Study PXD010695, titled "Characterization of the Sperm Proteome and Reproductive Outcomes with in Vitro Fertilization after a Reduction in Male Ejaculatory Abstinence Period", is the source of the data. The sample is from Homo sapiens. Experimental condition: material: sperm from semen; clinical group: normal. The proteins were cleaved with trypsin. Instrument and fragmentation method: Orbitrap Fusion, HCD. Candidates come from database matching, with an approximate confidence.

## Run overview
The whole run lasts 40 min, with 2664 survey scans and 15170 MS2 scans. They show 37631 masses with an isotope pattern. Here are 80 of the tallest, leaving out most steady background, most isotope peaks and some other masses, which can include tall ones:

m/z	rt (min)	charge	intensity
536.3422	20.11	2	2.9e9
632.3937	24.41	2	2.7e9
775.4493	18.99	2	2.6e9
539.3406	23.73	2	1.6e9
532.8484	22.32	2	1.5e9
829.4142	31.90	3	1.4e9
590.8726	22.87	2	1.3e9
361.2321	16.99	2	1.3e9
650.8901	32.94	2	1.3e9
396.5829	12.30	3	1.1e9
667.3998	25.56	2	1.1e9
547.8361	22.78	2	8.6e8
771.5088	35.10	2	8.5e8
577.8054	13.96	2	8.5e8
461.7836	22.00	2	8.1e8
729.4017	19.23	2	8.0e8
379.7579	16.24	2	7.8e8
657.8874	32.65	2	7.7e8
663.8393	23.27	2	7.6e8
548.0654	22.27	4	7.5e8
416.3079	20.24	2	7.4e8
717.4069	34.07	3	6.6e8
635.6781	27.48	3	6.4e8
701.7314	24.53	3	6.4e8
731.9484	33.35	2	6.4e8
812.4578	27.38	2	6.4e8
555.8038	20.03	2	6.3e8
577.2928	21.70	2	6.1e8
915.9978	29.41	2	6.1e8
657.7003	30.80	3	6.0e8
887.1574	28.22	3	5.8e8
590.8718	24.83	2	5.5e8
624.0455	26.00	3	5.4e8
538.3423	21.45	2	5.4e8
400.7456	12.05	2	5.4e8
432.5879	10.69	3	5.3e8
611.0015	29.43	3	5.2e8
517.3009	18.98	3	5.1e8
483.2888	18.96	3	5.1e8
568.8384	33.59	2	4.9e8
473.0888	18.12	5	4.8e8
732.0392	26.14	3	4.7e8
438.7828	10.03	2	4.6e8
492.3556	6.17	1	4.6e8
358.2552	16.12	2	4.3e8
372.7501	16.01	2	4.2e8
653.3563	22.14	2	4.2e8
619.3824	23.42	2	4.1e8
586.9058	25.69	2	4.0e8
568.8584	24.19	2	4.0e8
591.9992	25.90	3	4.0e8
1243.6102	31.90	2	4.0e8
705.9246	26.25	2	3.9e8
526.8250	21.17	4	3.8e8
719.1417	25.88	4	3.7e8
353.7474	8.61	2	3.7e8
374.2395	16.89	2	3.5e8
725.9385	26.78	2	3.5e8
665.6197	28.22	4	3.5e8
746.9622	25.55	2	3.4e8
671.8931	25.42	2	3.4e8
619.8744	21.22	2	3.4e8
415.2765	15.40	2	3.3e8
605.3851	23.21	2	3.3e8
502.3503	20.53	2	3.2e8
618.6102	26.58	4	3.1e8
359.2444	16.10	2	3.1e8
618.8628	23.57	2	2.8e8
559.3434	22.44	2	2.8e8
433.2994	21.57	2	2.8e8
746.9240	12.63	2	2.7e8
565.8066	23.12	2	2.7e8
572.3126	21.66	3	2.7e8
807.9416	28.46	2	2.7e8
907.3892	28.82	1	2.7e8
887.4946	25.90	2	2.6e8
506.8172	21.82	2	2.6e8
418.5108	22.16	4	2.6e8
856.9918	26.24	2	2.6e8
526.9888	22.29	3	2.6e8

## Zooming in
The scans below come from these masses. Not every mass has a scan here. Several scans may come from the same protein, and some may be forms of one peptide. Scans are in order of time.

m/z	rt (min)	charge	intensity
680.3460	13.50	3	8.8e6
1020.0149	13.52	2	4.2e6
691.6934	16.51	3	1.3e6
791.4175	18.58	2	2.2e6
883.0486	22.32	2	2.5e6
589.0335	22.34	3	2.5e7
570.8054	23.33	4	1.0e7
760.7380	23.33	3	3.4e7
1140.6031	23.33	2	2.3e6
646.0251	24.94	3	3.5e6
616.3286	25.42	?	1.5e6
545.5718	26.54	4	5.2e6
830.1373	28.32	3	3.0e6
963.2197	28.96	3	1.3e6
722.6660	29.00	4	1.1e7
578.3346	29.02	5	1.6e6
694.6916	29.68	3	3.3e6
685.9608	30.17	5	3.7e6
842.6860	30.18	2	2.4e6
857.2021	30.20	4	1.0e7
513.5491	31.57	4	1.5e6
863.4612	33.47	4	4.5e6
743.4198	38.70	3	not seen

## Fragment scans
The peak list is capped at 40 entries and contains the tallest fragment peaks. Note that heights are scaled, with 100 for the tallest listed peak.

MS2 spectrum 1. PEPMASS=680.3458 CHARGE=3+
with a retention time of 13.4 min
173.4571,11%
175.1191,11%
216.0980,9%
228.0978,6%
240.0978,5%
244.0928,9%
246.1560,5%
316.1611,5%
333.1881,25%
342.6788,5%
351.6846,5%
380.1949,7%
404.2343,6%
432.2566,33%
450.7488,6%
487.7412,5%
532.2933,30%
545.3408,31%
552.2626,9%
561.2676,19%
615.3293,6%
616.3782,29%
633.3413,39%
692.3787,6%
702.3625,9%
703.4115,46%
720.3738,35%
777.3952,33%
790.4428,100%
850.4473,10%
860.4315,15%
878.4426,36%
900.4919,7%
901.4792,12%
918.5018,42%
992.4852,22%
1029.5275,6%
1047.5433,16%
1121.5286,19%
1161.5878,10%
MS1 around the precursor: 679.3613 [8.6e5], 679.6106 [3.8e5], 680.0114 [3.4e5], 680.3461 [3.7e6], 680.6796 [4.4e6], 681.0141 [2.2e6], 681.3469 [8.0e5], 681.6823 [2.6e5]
Peaks accounted for:
y1: 175.1191
internal SQ: 216.0980
internal NE: 244.0928
y2: 246.1560
y3-NH3: 316.1611
y3: 333.1881
b2: 404.2343
y4: 432.2566
y9-H2O++: 450.7488
b3: 532.2933
y5: 545.3408
b4-H2O: 615.3293
y6: 616.3782
b4: 633.3413
a5: 692.3787
b5-H2O: 702.3625
y7: 703.4115
b5: 720.3738
b6: 777.3952
y8: 790.4428
a7: 850.4473
b7-H2O: 860.4315
b7: 878.4426
y9-H2O: 900.4919
y9-NH3: 901.4792
y9: 918.5018
b8: 992.4852
y10-H2O: 1029.5275
y10: 1047.5433
b9: 1121.5286
y11: 1161.5878
Possible sequences:
1. [TMT6plex]-SSQTSGTNEQSSAIVSAR (high, 99%)

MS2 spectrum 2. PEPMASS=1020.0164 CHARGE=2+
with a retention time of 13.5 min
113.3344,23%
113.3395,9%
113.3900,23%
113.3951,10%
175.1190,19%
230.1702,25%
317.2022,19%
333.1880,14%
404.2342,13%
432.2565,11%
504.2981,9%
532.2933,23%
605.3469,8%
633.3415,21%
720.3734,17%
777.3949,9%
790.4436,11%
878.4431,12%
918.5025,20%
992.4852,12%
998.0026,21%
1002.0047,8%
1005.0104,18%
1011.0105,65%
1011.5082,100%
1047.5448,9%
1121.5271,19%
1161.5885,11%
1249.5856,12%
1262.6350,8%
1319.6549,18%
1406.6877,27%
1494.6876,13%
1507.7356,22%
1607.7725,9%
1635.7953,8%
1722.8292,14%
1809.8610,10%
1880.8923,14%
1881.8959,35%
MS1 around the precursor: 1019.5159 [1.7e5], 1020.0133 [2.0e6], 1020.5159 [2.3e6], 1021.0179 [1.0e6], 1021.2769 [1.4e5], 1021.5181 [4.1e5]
Same neutral mass as scan 1, at another charge and at about the same time. The peaks in common include scan 1's b9, y1, y3, y4, y8, y9, y10 and y11.
Peaks accounted for:
y1: 175.1190
intact tag: 230.1702
b1: 317.2022
y3: 333.1880
b2: 404.2342
y4: 432.2565
a3: 504.2981
b3: 532.2933
a4: 605.3469
b4: 633.3415
b5: 720.3734
b6: 777.3949
y8: 790.4436
b7: 878.4431
y9: 918.5025
b8: 992.4852
precursor-H2O++: 1011.0105
precursor-NH3++: 1011.5082
y10: 1047.5448
b9: 1121.5271
y11: 1161.5885
b10: 1249.5856
y12: 1262.6350
y13: 1319.6549
y14: 1406.6877
b13: 1494.6876
y15: 1507.7356
b14: 1607.7725
y16: 1635.7953
y17: 1722.8292
Possible sequences:
1. [TMT6plex]-SSQTSGTNEQSSAIVSAR (high, 99%)

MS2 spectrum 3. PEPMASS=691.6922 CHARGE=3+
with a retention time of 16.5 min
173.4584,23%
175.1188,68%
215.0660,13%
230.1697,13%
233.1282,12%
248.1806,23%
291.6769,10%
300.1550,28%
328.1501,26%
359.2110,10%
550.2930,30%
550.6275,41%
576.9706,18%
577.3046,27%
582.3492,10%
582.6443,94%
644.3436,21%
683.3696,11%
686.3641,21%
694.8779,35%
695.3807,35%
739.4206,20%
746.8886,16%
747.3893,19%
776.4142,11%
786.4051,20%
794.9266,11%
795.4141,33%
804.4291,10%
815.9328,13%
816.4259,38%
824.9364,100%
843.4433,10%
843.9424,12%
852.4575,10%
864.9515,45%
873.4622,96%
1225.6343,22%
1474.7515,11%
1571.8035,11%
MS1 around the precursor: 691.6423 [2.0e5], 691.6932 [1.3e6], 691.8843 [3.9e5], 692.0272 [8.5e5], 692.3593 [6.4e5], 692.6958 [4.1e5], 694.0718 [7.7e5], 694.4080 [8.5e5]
Peaks accounted for:
y1: 175.1188
b2: 215.0660
y5++: 291.6769
a3: 300.1550
b3: 328.1501
y5: 582.3492
y15+++: 582.6443
y12-NH3++: 686.3641
y12++: 694.8779
y12++ M+1: 695.3807
y13++: 776.4142
y14-H2O++: 815.9328
y14-NH3++: 816.4259
y14++: 824.9364
y15-NH3++: 864.9515
y15++: 873.4622
Possible sequences:
1. [Acetyl]-GDLPPYPERPAQQPPGRR (fairly high, 90%)

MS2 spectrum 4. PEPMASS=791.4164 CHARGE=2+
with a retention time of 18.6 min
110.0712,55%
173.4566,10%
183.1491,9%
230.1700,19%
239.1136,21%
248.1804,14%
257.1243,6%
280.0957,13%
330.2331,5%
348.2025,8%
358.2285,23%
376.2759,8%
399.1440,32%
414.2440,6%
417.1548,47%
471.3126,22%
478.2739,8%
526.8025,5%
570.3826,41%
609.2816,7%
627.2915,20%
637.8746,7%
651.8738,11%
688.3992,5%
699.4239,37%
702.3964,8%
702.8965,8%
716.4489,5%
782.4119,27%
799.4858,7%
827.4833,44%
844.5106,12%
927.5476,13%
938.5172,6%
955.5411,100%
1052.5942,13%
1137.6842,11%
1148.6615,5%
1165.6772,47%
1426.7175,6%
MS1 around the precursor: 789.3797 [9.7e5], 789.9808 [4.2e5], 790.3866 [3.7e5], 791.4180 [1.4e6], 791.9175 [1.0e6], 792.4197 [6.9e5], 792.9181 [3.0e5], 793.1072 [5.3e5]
Peaks accounted for:
imm(H): 110.0712
intact tag: 230.1700
internal HT: 239.1136
internal QQ: 257.1243
y2: 280.0957
a1: 330.2331
internal PIH: 348.2025
b1: 358.2285
y3-H2O: 399.1440
y3: 417.1548
b2: 471.3126
b3: 570.3826
y5-H2O: 609.2816
y5: 627.2915
b9++: 651.8738
b4: 699.4239
b10++: 702.3964
b10++ M+1: 702.8965
precursor-H2O++: 782.4119
a5: 799.4858
b5: 827.4833
a6: 927.5476
b6-NH3: 938.5172
b6: 955.5411
b7: 1052.5942
a8: 1137.6842
b8-NH3: 1148.6615
b8: 1165.6772
Possible sequences:
1. [TMT6plex]-QLVEQQPIHTC[Carbamidomethyl] (high, 99%)

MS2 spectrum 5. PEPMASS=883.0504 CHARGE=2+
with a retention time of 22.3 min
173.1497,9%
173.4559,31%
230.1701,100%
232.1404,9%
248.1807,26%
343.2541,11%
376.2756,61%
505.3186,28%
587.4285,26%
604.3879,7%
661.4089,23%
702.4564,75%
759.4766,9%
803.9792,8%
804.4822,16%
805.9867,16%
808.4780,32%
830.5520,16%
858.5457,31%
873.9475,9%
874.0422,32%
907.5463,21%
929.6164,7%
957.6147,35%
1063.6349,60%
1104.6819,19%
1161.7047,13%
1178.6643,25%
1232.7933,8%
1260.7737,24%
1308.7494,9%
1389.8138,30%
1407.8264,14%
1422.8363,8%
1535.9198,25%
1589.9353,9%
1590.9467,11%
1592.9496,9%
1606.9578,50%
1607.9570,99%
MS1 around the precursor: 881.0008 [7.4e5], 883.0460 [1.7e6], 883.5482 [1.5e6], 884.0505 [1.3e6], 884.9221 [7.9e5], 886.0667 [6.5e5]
Peaks accounted for:
intact tag: 230.1701
b1: 343.2541
y1: 376.2756
y2: 505.3186
precursor-H2O++: 874.0422
b7: 1260.7737
b8: 1389.8138
y8: 1422.8363
Possible sequences:
1. [TMT6plex]-IGK[TMT6plex]ENFIEK[TMT6plex] (fairly high, 90%)

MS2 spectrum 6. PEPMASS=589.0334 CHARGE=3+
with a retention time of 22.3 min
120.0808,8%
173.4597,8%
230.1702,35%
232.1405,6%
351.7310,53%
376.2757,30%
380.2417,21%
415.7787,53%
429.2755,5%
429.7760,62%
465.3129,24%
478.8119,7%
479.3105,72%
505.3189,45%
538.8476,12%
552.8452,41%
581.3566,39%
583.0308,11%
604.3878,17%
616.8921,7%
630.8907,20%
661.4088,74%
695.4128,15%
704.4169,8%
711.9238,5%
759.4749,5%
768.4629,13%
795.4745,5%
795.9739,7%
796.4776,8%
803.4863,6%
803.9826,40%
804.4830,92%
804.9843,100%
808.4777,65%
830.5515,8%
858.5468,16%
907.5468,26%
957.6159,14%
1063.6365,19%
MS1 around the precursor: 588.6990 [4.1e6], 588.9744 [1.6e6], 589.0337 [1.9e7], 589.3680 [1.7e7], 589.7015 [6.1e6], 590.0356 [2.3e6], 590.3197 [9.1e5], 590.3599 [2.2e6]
Peaks accounted for:
imm(F): 120.0808
intact tag: 230.1702
y1: 376.2757
y2: 505.3189
precursor-H2O+++: 583.0308
b7++: 630.8907
b8++: 695.4128
y8++: 711.9238
Possible sequences:
1. [TMT6plex]-IGK[TMT6plex]ENFIEK[TMT6plex] (fairly high, 90%)

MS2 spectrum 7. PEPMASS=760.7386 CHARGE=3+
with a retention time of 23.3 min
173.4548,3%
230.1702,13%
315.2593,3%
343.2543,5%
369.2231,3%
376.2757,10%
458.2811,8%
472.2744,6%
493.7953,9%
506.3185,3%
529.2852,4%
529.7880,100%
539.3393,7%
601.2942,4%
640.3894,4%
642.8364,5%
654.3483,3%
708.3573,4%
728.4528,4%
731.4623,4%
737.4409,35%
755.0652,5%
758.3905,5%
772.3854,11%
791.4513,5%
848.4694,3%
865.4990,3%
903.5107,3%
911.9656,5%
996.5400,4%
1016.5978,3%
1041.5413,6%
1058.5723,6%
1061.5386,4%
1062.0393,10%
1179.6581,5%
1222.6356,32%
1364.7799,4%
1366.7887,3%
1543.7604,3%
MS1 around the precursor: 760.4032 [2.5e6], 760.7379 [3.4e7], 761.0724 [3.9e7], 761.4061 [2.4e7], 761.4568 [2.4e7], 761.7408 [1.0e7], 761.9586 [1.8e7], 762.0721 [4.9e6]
Peaks accounted for:
intact tag: 230.1702
a1: 315.2593
b1: 343.2543
y4++: 369.2231
y1: 376.2757
b2: 458.2811
b6++: 472.2744
b7++: 529.7880
y2: 539.3393
y3: 640.3894
b9++: 642.8364
b10++: 708.3573
y4: 737.4409
precursor-NH3+++: 755.0652
b11++: 772.3854
y5-NH3: 848.4694
y5: 865.4990
y13++: 911.9656
y6: 996.5400
b7-NH3: 1041.5413
b7: 1058.5723
y8: 1222.6356
b11: 1543.7604
Possible sequences:
1. [TMT6plex]-LDTLRDDPEMQPTYK[TMT6plex] (high, 99%)

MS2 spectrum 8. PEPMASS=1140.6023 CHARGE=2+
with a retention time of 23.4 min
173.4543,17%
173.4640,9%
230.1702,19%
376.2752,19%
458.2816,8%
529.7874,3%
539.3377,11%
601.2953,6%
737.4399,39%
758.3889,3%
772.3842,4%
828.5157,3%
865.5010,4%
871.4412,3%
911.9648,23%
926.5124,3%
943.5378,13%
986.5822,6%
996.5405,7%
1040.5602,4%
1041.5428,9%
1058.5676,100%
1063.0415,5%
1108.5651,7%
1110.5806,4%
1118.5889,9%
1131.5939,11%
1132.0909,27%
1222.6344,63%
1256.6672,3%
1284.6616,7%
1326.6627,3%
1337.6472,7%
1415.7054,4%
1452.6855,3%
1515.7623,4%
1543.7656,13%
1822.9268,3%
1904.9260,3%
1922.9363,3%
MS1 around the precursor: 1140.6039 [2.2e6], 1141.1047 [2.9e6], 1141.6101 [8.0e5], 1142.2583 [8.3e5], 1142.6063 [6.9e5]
The same neutral mass as scan 7, in a different charge state and at about the same time. The peaks in common include scan 7's b11++, y1, y2, y4, y5, y6, y8 and y13++.
Peaks accounted for:
intact tag: 230.1702
y1: 376.2752
b2: 458.2816
b7++: 529.7874
y2: 539.3377
y4: 737.4399
b11++: 772.3842
b5: 828.5157
y5: 865.5010
b13++: 871.4412
y13++: 911.9648
b6-NH3: 926.5124
b6: 943.5378
y6: 996.5405
b7-H2O: 1040.5602
b7-NH3: 1041.5428
b7: 1058.5676
y7-NH3: 1108.5651
precursor-H2O++: 1131.5939
precursor-NH3++: 1132.0909
y8: 1222.6344
a9: 1256.6672
b9: 1284.6616
b10: 1415.7054
y10: 1452.6855
a11: 1515.7623
b11: 1543.7656
y13: 1822.9268
b14: 1904.9260
Possible sequences:
1. [TMT6plex]-LDTLRDDPEMQPTYK[TMT6plex] (high, 99%)

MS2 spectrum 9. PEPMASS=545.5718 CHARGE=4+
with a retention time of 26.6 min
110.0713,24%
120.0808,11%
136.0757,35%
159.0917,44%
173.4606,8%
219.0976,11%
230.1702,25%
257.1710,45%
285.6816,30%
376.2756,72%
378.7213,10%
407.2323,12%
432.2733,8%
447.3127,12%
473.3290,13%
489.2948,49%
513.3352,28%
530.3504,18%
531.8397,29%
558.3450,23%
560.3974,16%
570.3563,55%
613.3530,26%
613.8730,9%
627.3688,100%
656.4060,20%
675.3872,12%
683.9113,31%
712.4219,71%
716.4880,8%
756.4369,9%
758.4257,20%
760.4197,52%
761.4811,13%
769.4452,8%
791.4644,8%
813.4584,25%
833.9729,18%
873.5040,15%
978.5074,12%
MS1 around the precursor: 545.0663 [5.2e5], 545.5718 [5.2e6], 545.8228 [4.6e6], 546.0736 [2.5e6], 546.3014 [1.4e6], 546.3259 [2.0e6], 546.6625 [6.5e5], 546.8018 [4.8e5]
Peaks accounted for:
imm(H): 110.0713
imm(F): 120.0808
imm(Y): 136.0757
imm(W): 159.0917
intact tag: 230.1702
y2++: 257.1710
y3++: 285.6816
y1: 376.2756
y4++: 378.7213
y5++: 407.2323
b3++: 432.2733
b4++: 489.2948
y2: 513.3352
y3: 570.3563
b6++: 627.3688
b7++: 683.9113
b8++: 712.4219
b2-H2O: 716.4880
y4: 756.4369
y5: 813.4584
b10++: 833.9729
Possible sequences:
1. [TMT6plex]-K[TMT6plex]FENIYIGWGHK[TMT6plex] (high, 99%)

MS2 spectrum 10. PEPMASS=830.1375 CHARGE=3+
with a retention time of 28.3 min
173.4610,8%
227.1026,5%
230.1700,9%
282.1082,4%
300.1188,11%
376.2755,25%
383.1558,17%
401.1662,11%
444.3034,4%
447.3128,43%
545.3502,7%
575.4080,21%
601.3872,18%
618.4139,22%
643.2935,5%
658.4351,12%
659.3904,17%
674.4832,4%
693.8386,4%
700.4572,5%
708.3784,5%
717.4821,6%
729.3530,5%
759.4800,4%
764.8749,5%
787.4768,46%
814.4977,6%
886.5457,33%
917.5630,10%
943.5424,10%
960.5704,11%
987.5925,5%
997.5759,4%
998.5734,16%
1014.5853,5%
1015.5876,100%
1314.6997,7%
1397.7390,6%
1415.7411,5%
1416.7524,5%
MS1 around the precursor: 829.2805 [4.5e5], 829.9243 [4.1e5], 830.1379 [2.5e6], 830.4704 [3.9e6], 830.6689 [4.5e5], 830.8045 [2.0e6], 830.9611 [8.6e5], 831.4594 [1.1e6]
Peaks accounted for:
intact tag: 230.1700
y1: 376.2755
y2: 447.3128
y4: 601.3872
b4: 659.3904
y5: 700.4572
Possible sequences:
1. [TMT6plex]-TQVTREAISLVC[Carbamidomethyl]EAVPGAK[TMT6plex] isolated at M+1 (medium, 75%)

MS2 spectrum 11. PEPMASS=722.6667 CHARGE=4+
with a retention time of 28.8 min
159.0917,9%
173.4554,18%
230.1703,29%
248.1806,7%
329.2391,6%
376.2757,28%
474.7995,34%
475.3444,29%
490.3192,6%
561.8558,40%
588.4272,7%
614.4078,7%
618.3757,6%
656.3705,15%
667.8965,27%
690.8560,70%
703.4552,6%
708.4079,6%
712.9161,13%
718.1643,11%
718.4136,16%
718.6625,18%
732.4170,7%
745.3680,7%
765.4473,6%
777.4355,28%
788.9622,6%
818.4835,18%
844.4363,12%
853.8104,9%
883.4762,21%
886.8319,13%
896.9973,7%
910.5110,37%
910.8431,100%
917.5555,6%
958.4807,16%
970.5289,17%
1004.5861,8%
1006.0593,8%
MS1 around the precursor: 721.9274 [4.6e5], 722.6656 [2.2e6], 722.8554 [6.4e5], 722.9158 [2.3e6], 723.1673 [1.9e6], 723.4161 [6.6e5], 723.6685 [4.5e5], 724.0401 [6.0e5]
Peaks accounted for:
intact tag: 230.1703
b1: 329.2391
y1: 376.2757
b4++: 474.7995
y2: 490.3192
y5++: 561.8558
y3: 618.3757
b7++: 656.3705
y7++: 667.8965
b12+++: 708.4079
b8++: 712.9161
precursor-H2O++++: 718.1643
precursor-NH3++++: 718.4136
precursor-NH3++++ M+1: 718.6625
y8++: 732.4170
y4: 765.4473
b9++: 777.4355
y9++: 788.9622
y15+++: 853.8104
b11++: 883.4762
y11++: 896.9973
y12++: 970.5289
Possible sequences:
1. [TMT6plex]-VFK[TMT6plex]DFSELEPDK[TMT6plex]FQNK[TMT6plex] (high, 99%)

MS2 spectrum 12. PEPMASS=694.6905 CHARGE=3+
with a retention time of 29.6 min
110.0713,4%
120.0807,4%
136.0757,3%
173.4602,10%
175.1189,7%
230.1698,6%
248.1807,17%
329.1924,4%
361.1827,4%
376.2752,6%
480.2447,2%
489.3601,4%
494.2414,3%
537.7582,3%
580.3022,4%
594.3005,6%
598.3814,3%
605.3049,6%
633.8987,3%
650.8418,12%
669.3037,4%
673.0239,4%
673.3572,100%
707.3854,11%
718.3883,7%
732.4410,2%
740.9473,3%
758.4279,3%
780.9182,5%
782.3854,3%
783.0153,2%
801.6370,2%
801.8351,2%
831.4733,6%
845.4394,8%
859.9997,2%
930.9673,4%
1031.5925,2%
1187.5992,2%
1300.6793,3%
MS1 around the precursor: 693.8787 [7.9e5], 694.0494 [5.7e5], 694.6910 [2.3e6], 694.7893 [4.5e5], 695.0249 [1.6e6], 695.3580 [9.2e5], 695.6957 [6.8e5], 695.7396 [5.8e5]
Peaks accounted for:
imm(F): 120.0807
y1: 175.1189
intact tag: 230.1698
y3-CH4SO: 329.1924
b6++: 494.2414
b7++: 537.7582
b8++: 594.3005
y5-CH4SO: 605.3049
b9++: 650.8418
y5: 669.3037
precursor-CH4SO+++: 673.3572
b10++: 707.3854
y6-CH4SO: 718.3883
b11++: 780.9182
y6: 782.3854
y7-CH4SO: 831.4733
b12++: 845.4394
y9-CH4SO: 1031.5925
b8: 1187.5992
b9: 1300.6793
Possible sequences:
1. [TMT6plex]-DRPMEESLLLFEAM[Oxidation]R (high, 99%)

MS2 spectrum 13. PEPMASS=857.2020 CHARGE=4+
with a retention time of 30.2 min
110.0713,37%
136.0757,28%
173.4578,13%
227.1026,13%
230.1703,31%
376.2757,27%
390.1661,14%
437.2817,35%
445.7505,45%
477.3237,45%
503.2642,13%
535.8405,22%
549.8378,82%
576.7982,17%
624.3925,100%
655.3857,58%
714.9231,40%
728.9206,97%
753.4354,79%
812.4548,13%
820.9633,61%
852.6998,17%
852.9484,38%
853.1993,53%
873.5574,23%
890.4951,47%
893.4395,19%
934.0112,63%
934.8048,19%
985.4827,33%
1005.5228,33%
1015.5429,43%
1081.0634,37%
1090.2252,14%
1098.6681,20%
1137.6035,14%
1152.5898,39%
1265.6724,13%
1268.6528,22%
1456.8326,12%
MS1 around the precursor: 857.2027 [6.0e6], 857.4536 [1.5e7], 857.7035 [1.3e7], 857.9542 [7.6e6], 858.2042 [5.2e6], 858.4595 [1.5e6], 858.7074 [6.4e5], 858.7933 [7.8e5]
Peaks accounted for:
imm(H): 110.0713
imm(Y): 136.0757
internal PE: 227.1026
intact tag: 230.1703
y1: 376.2757
internal PEY: 390.1661
b4++: 437.2817
y5++: 445.7505
y2: 477.3237
y6++: 503.2642
b6++: 549.8378
y7++: 576.7982
y3: 624.3925
b8++: 655.3857
b9++: 728.9206
y4: 753.4354
b11-NH3++: 812.4548
b11++: 820.9633
precursor-H2O++++: 852.6998
precursor-NH3++++: 852.9484
precursor-NH3++++ M+1: 853.1993
b4: 873.5574
y5: 890.4951
y12++: 893.4395
b13++: 934.0112
b20+++: 934.8048
y14++: 985.4827
y6: 1005.5228
b14++: 1015.5429
b15++: 1081.0634
b6: 1098.6681
b16++: 1137.6035
y7: 1152.5898
y8: 1265.6724
b18++: 1268.6528
b9: 1456.8326
Possible sequences:
1. [TMT6plex]-ASQK[TMT6plex]PQPNFPSPEYMIFDHEFTK[TMT6plex] (high, 99%)

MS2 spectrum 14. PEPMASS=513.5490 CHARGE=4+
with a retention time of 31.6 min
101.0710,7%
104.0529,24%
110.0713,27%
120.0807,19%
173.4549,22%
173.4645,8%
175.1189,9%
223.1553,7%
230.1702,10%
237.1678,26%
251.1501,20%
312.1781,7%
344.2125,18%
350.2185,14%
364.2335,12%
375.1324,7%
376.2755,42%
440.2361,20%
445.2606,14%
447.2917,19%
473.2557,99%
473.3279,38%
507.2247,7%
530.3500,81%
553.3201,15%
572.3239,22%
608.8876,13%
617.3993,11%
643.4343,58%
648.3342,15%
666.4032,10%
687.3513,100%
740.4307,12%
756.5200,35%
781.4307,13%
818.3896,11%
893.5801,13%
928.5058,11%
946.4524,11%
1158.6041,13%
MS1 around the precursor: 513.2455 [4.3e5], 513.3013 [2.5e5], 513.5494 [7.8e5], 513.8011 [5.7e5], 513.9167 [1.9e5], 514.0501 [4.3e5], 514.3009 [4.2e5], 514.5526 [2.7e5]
Peaks accounted for:
imm(Q): 101.0710
imm(M): 104.0529
imm(H): 110.0713
internal LH-CO: 223.1553
intact tag: 230.1702
y2++: 237.1678
internal LH: 251.1501
b1: 344.2125
internal VLH: 350.2185
internal LHL: 364.2335
internal DMQ: 375.1324
y1: 376.2755
a2: 445.2606
y6++: 447.2917
b2: 473.2557
y2: 473.3279
y3: 530.3500
b3: 572.3239
y9-NH3++: 608.8876
y9++: 617.3993
y4: 643.4343
b9++: 648.3342
b4: 687.3513
y11++: 740.4307
y5: 756.5200
b5: 818.3896
y6: 893.5801
b6: 946.4524
b8: 1158.6041
Possible sequences:
1. [TMT6plex]-NEVDMQVLHLLGPK[TMT6plex] (high, 99%)

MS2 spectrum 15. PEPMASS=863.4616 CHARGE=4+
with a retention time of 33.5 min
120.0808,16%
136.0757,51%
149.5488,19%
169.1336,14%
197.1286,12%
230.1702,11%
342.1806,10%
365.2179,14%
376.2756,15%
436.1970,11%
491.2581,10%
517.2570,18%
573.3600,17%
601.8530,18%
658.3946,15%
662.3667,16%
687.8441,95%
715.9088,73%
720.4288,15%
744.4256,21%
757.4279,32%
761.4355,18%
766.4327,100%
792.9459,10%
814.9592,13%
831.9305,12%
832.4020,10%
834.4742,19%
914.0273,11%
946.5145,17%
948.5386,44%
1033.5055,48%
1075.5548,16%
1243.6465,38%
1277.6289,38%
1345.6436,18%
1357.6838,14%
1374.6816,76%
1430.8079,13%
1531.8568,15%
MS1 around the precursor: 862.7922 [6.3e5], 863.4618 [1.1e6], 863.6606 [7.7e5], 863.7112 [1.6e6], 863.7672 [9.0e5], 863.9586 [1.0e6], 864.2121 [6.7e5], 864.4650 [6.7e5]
Peaks accounted for:
imm(F): 120.0808
imm(Y): 136.0757
internal PV-CO: 169.1336
internal PV: 197.1286
intact tag: 230.1702
internal PPF: 342.1806
y9++: 517.2570
b6++: 601.8530
b7++: 658.3946
y12++: 687.8441
b8++: 715.9088
b9-H2O++: 757.4279
b9++: 766.4327
b10++: 814.9592
b12++: 914.0273
b13-H2O++: 948.5386
y9: 1033.5055
y11: 1277.6289
y12: 1374.6816
b8: 1430.8079
b9: 1531.8568
Possible sequences:
1. [TMT6plex]-K[TMT6plex]FFTGYLDTPVVSYPPFPGNEANYLR (fairly high, 90%)

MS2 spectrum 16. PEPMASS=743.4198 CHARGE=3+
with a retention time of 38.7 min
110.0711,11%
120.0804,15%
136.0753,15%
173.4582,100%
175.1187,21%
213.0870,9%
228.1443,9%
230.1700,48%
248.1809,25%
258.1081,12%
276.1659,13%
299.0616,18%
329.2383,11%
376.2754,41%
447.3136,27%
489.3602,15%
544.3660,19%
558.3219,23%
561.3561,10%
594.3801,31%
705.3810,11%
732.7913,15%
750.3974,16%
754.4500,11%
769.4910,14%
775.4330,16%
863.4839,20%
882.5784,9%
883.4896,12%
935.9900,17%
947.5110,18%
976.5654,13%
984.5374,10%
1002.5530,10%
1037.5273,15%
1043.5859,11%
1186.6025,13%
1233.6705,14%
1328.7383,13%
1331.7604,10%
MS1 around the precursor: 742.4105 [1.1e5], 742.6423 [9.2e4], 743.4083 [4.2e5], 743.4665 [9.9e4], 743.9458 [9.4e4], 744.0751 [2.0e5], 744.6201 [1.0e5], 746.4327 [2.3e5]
Peaks accounted for: no ion series assigned
Possible sequences: not identified

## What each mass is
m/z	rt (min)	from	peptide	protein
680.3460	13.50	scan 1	[TMT6plex]-SSQTSGTNEQSSAIVSAR	USO1
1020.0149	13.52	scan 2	[TMT6plex]-SSQTSGTNEQSSAIVSAR	USO1
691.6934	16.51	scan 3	[Acetyl]-GDLPPYPERPAQQPPGRR	RSPH6A
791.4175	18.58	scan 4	[TMT6plex]-QLVEQQPIHTC[Carbamidomethyl]	RSPH6A
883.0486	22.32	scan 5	[TMT6plex]-IGK[TMT6plex]ENFIEK[TMT6plex]	USO1
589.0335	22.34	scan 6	[TMT6plex]-IGK[TMT6plex]ENFIEK[TMT6plex]	USO1
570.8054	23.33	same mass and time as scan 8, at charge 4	[TMT6plex]-LDTLRDDPEMQPTYK[TMT6plex]	RSPH6A
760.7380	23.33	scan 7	[TMT6plex]-LDTLRDDPEMQPTYK[TMT6plex]	RSPH6A
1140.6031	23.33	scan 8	[TMT6plex]-LDTLRDDPEMQPTYK[TMT6plex]	RSPH6A
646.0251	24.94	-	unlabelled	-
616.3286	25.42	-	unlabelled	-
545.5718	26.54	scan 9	[TMT6plex]-K[TMT6plex]FENIYIGWGHK[TMT6plex]	RSPH6A
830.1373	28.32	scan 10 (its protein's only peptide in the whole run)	[TMT6plex]-TQVTREAISLVC[Carbamidomethyl]EAVPGAK[TMT6plex] isolated at M+1 (uncertain)	SHC1, if the peptide is right (rests on one peptide)
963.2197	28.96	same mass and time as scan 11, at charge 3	[TMT6plex]-VFK[TMT6plex]DFSELEPDK[TMT6plex]FQNK[TMT6plex]	PYGL
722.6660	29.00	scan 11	[TMT6plex]-VFK[TMT6plex]DFSELEPDK[TMT6plex]FQNK[TMT6plex]	PYGL
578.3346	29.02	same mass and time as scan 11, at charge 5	[TMT6plex]-VFK[TMT6plex]DFSELEPDK[TMT6plex]FQNK[TMT6plex]	PYGL
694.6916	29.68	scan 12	[TMT6plex]-DRPMEESLLLFEAM[Oxidation]R	QARS1
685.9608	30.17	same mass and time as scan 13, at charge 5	[TMT6plex]-ASQK[TMT6plex]PQPNFPSPEYMIFDHEFTK[TMT6plex]	USO1
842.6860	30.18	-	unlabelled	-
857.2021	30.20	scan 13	[TMT6plex]-ASQK[TMT6plex]PQPNFPSPEYMIFDHEFTK[TMT6plex]	USO1
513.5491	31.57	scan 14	[TMT6plex]-NEVDMQVLHLLGPK[TMT6plex]	QARS1
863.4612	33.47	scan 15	[TMT6plex]-K[TMT6plex]FFTGYLDTPVVSYPPFPGNEANYLR	RSPH6A
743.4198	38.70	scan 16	unlabelled	-

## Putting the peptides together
- Scans 1, 2, 5, 6 and 13: 3 peptides of General vesicular transport factor p115 (USO1, O60763). These scans cover residues 572-580, 593-615 and 765-782 of its 962 residues.
- Scans 3, 4, 7, 8, 9 and 15: 5 peptides of Radial spoke head protein 6 homolog A (RSPH6A, Q9H0K4). These scans cover residues 2-19, 256-270, 332-342, 457-482 and 640-651 of its 717 residues.
- Scans 12 and 14: 2 peptides of Glutamine--tRNA ligase (QARS1, P47897). These scans cover residues 167-180 and 377-391 of its 775 residues.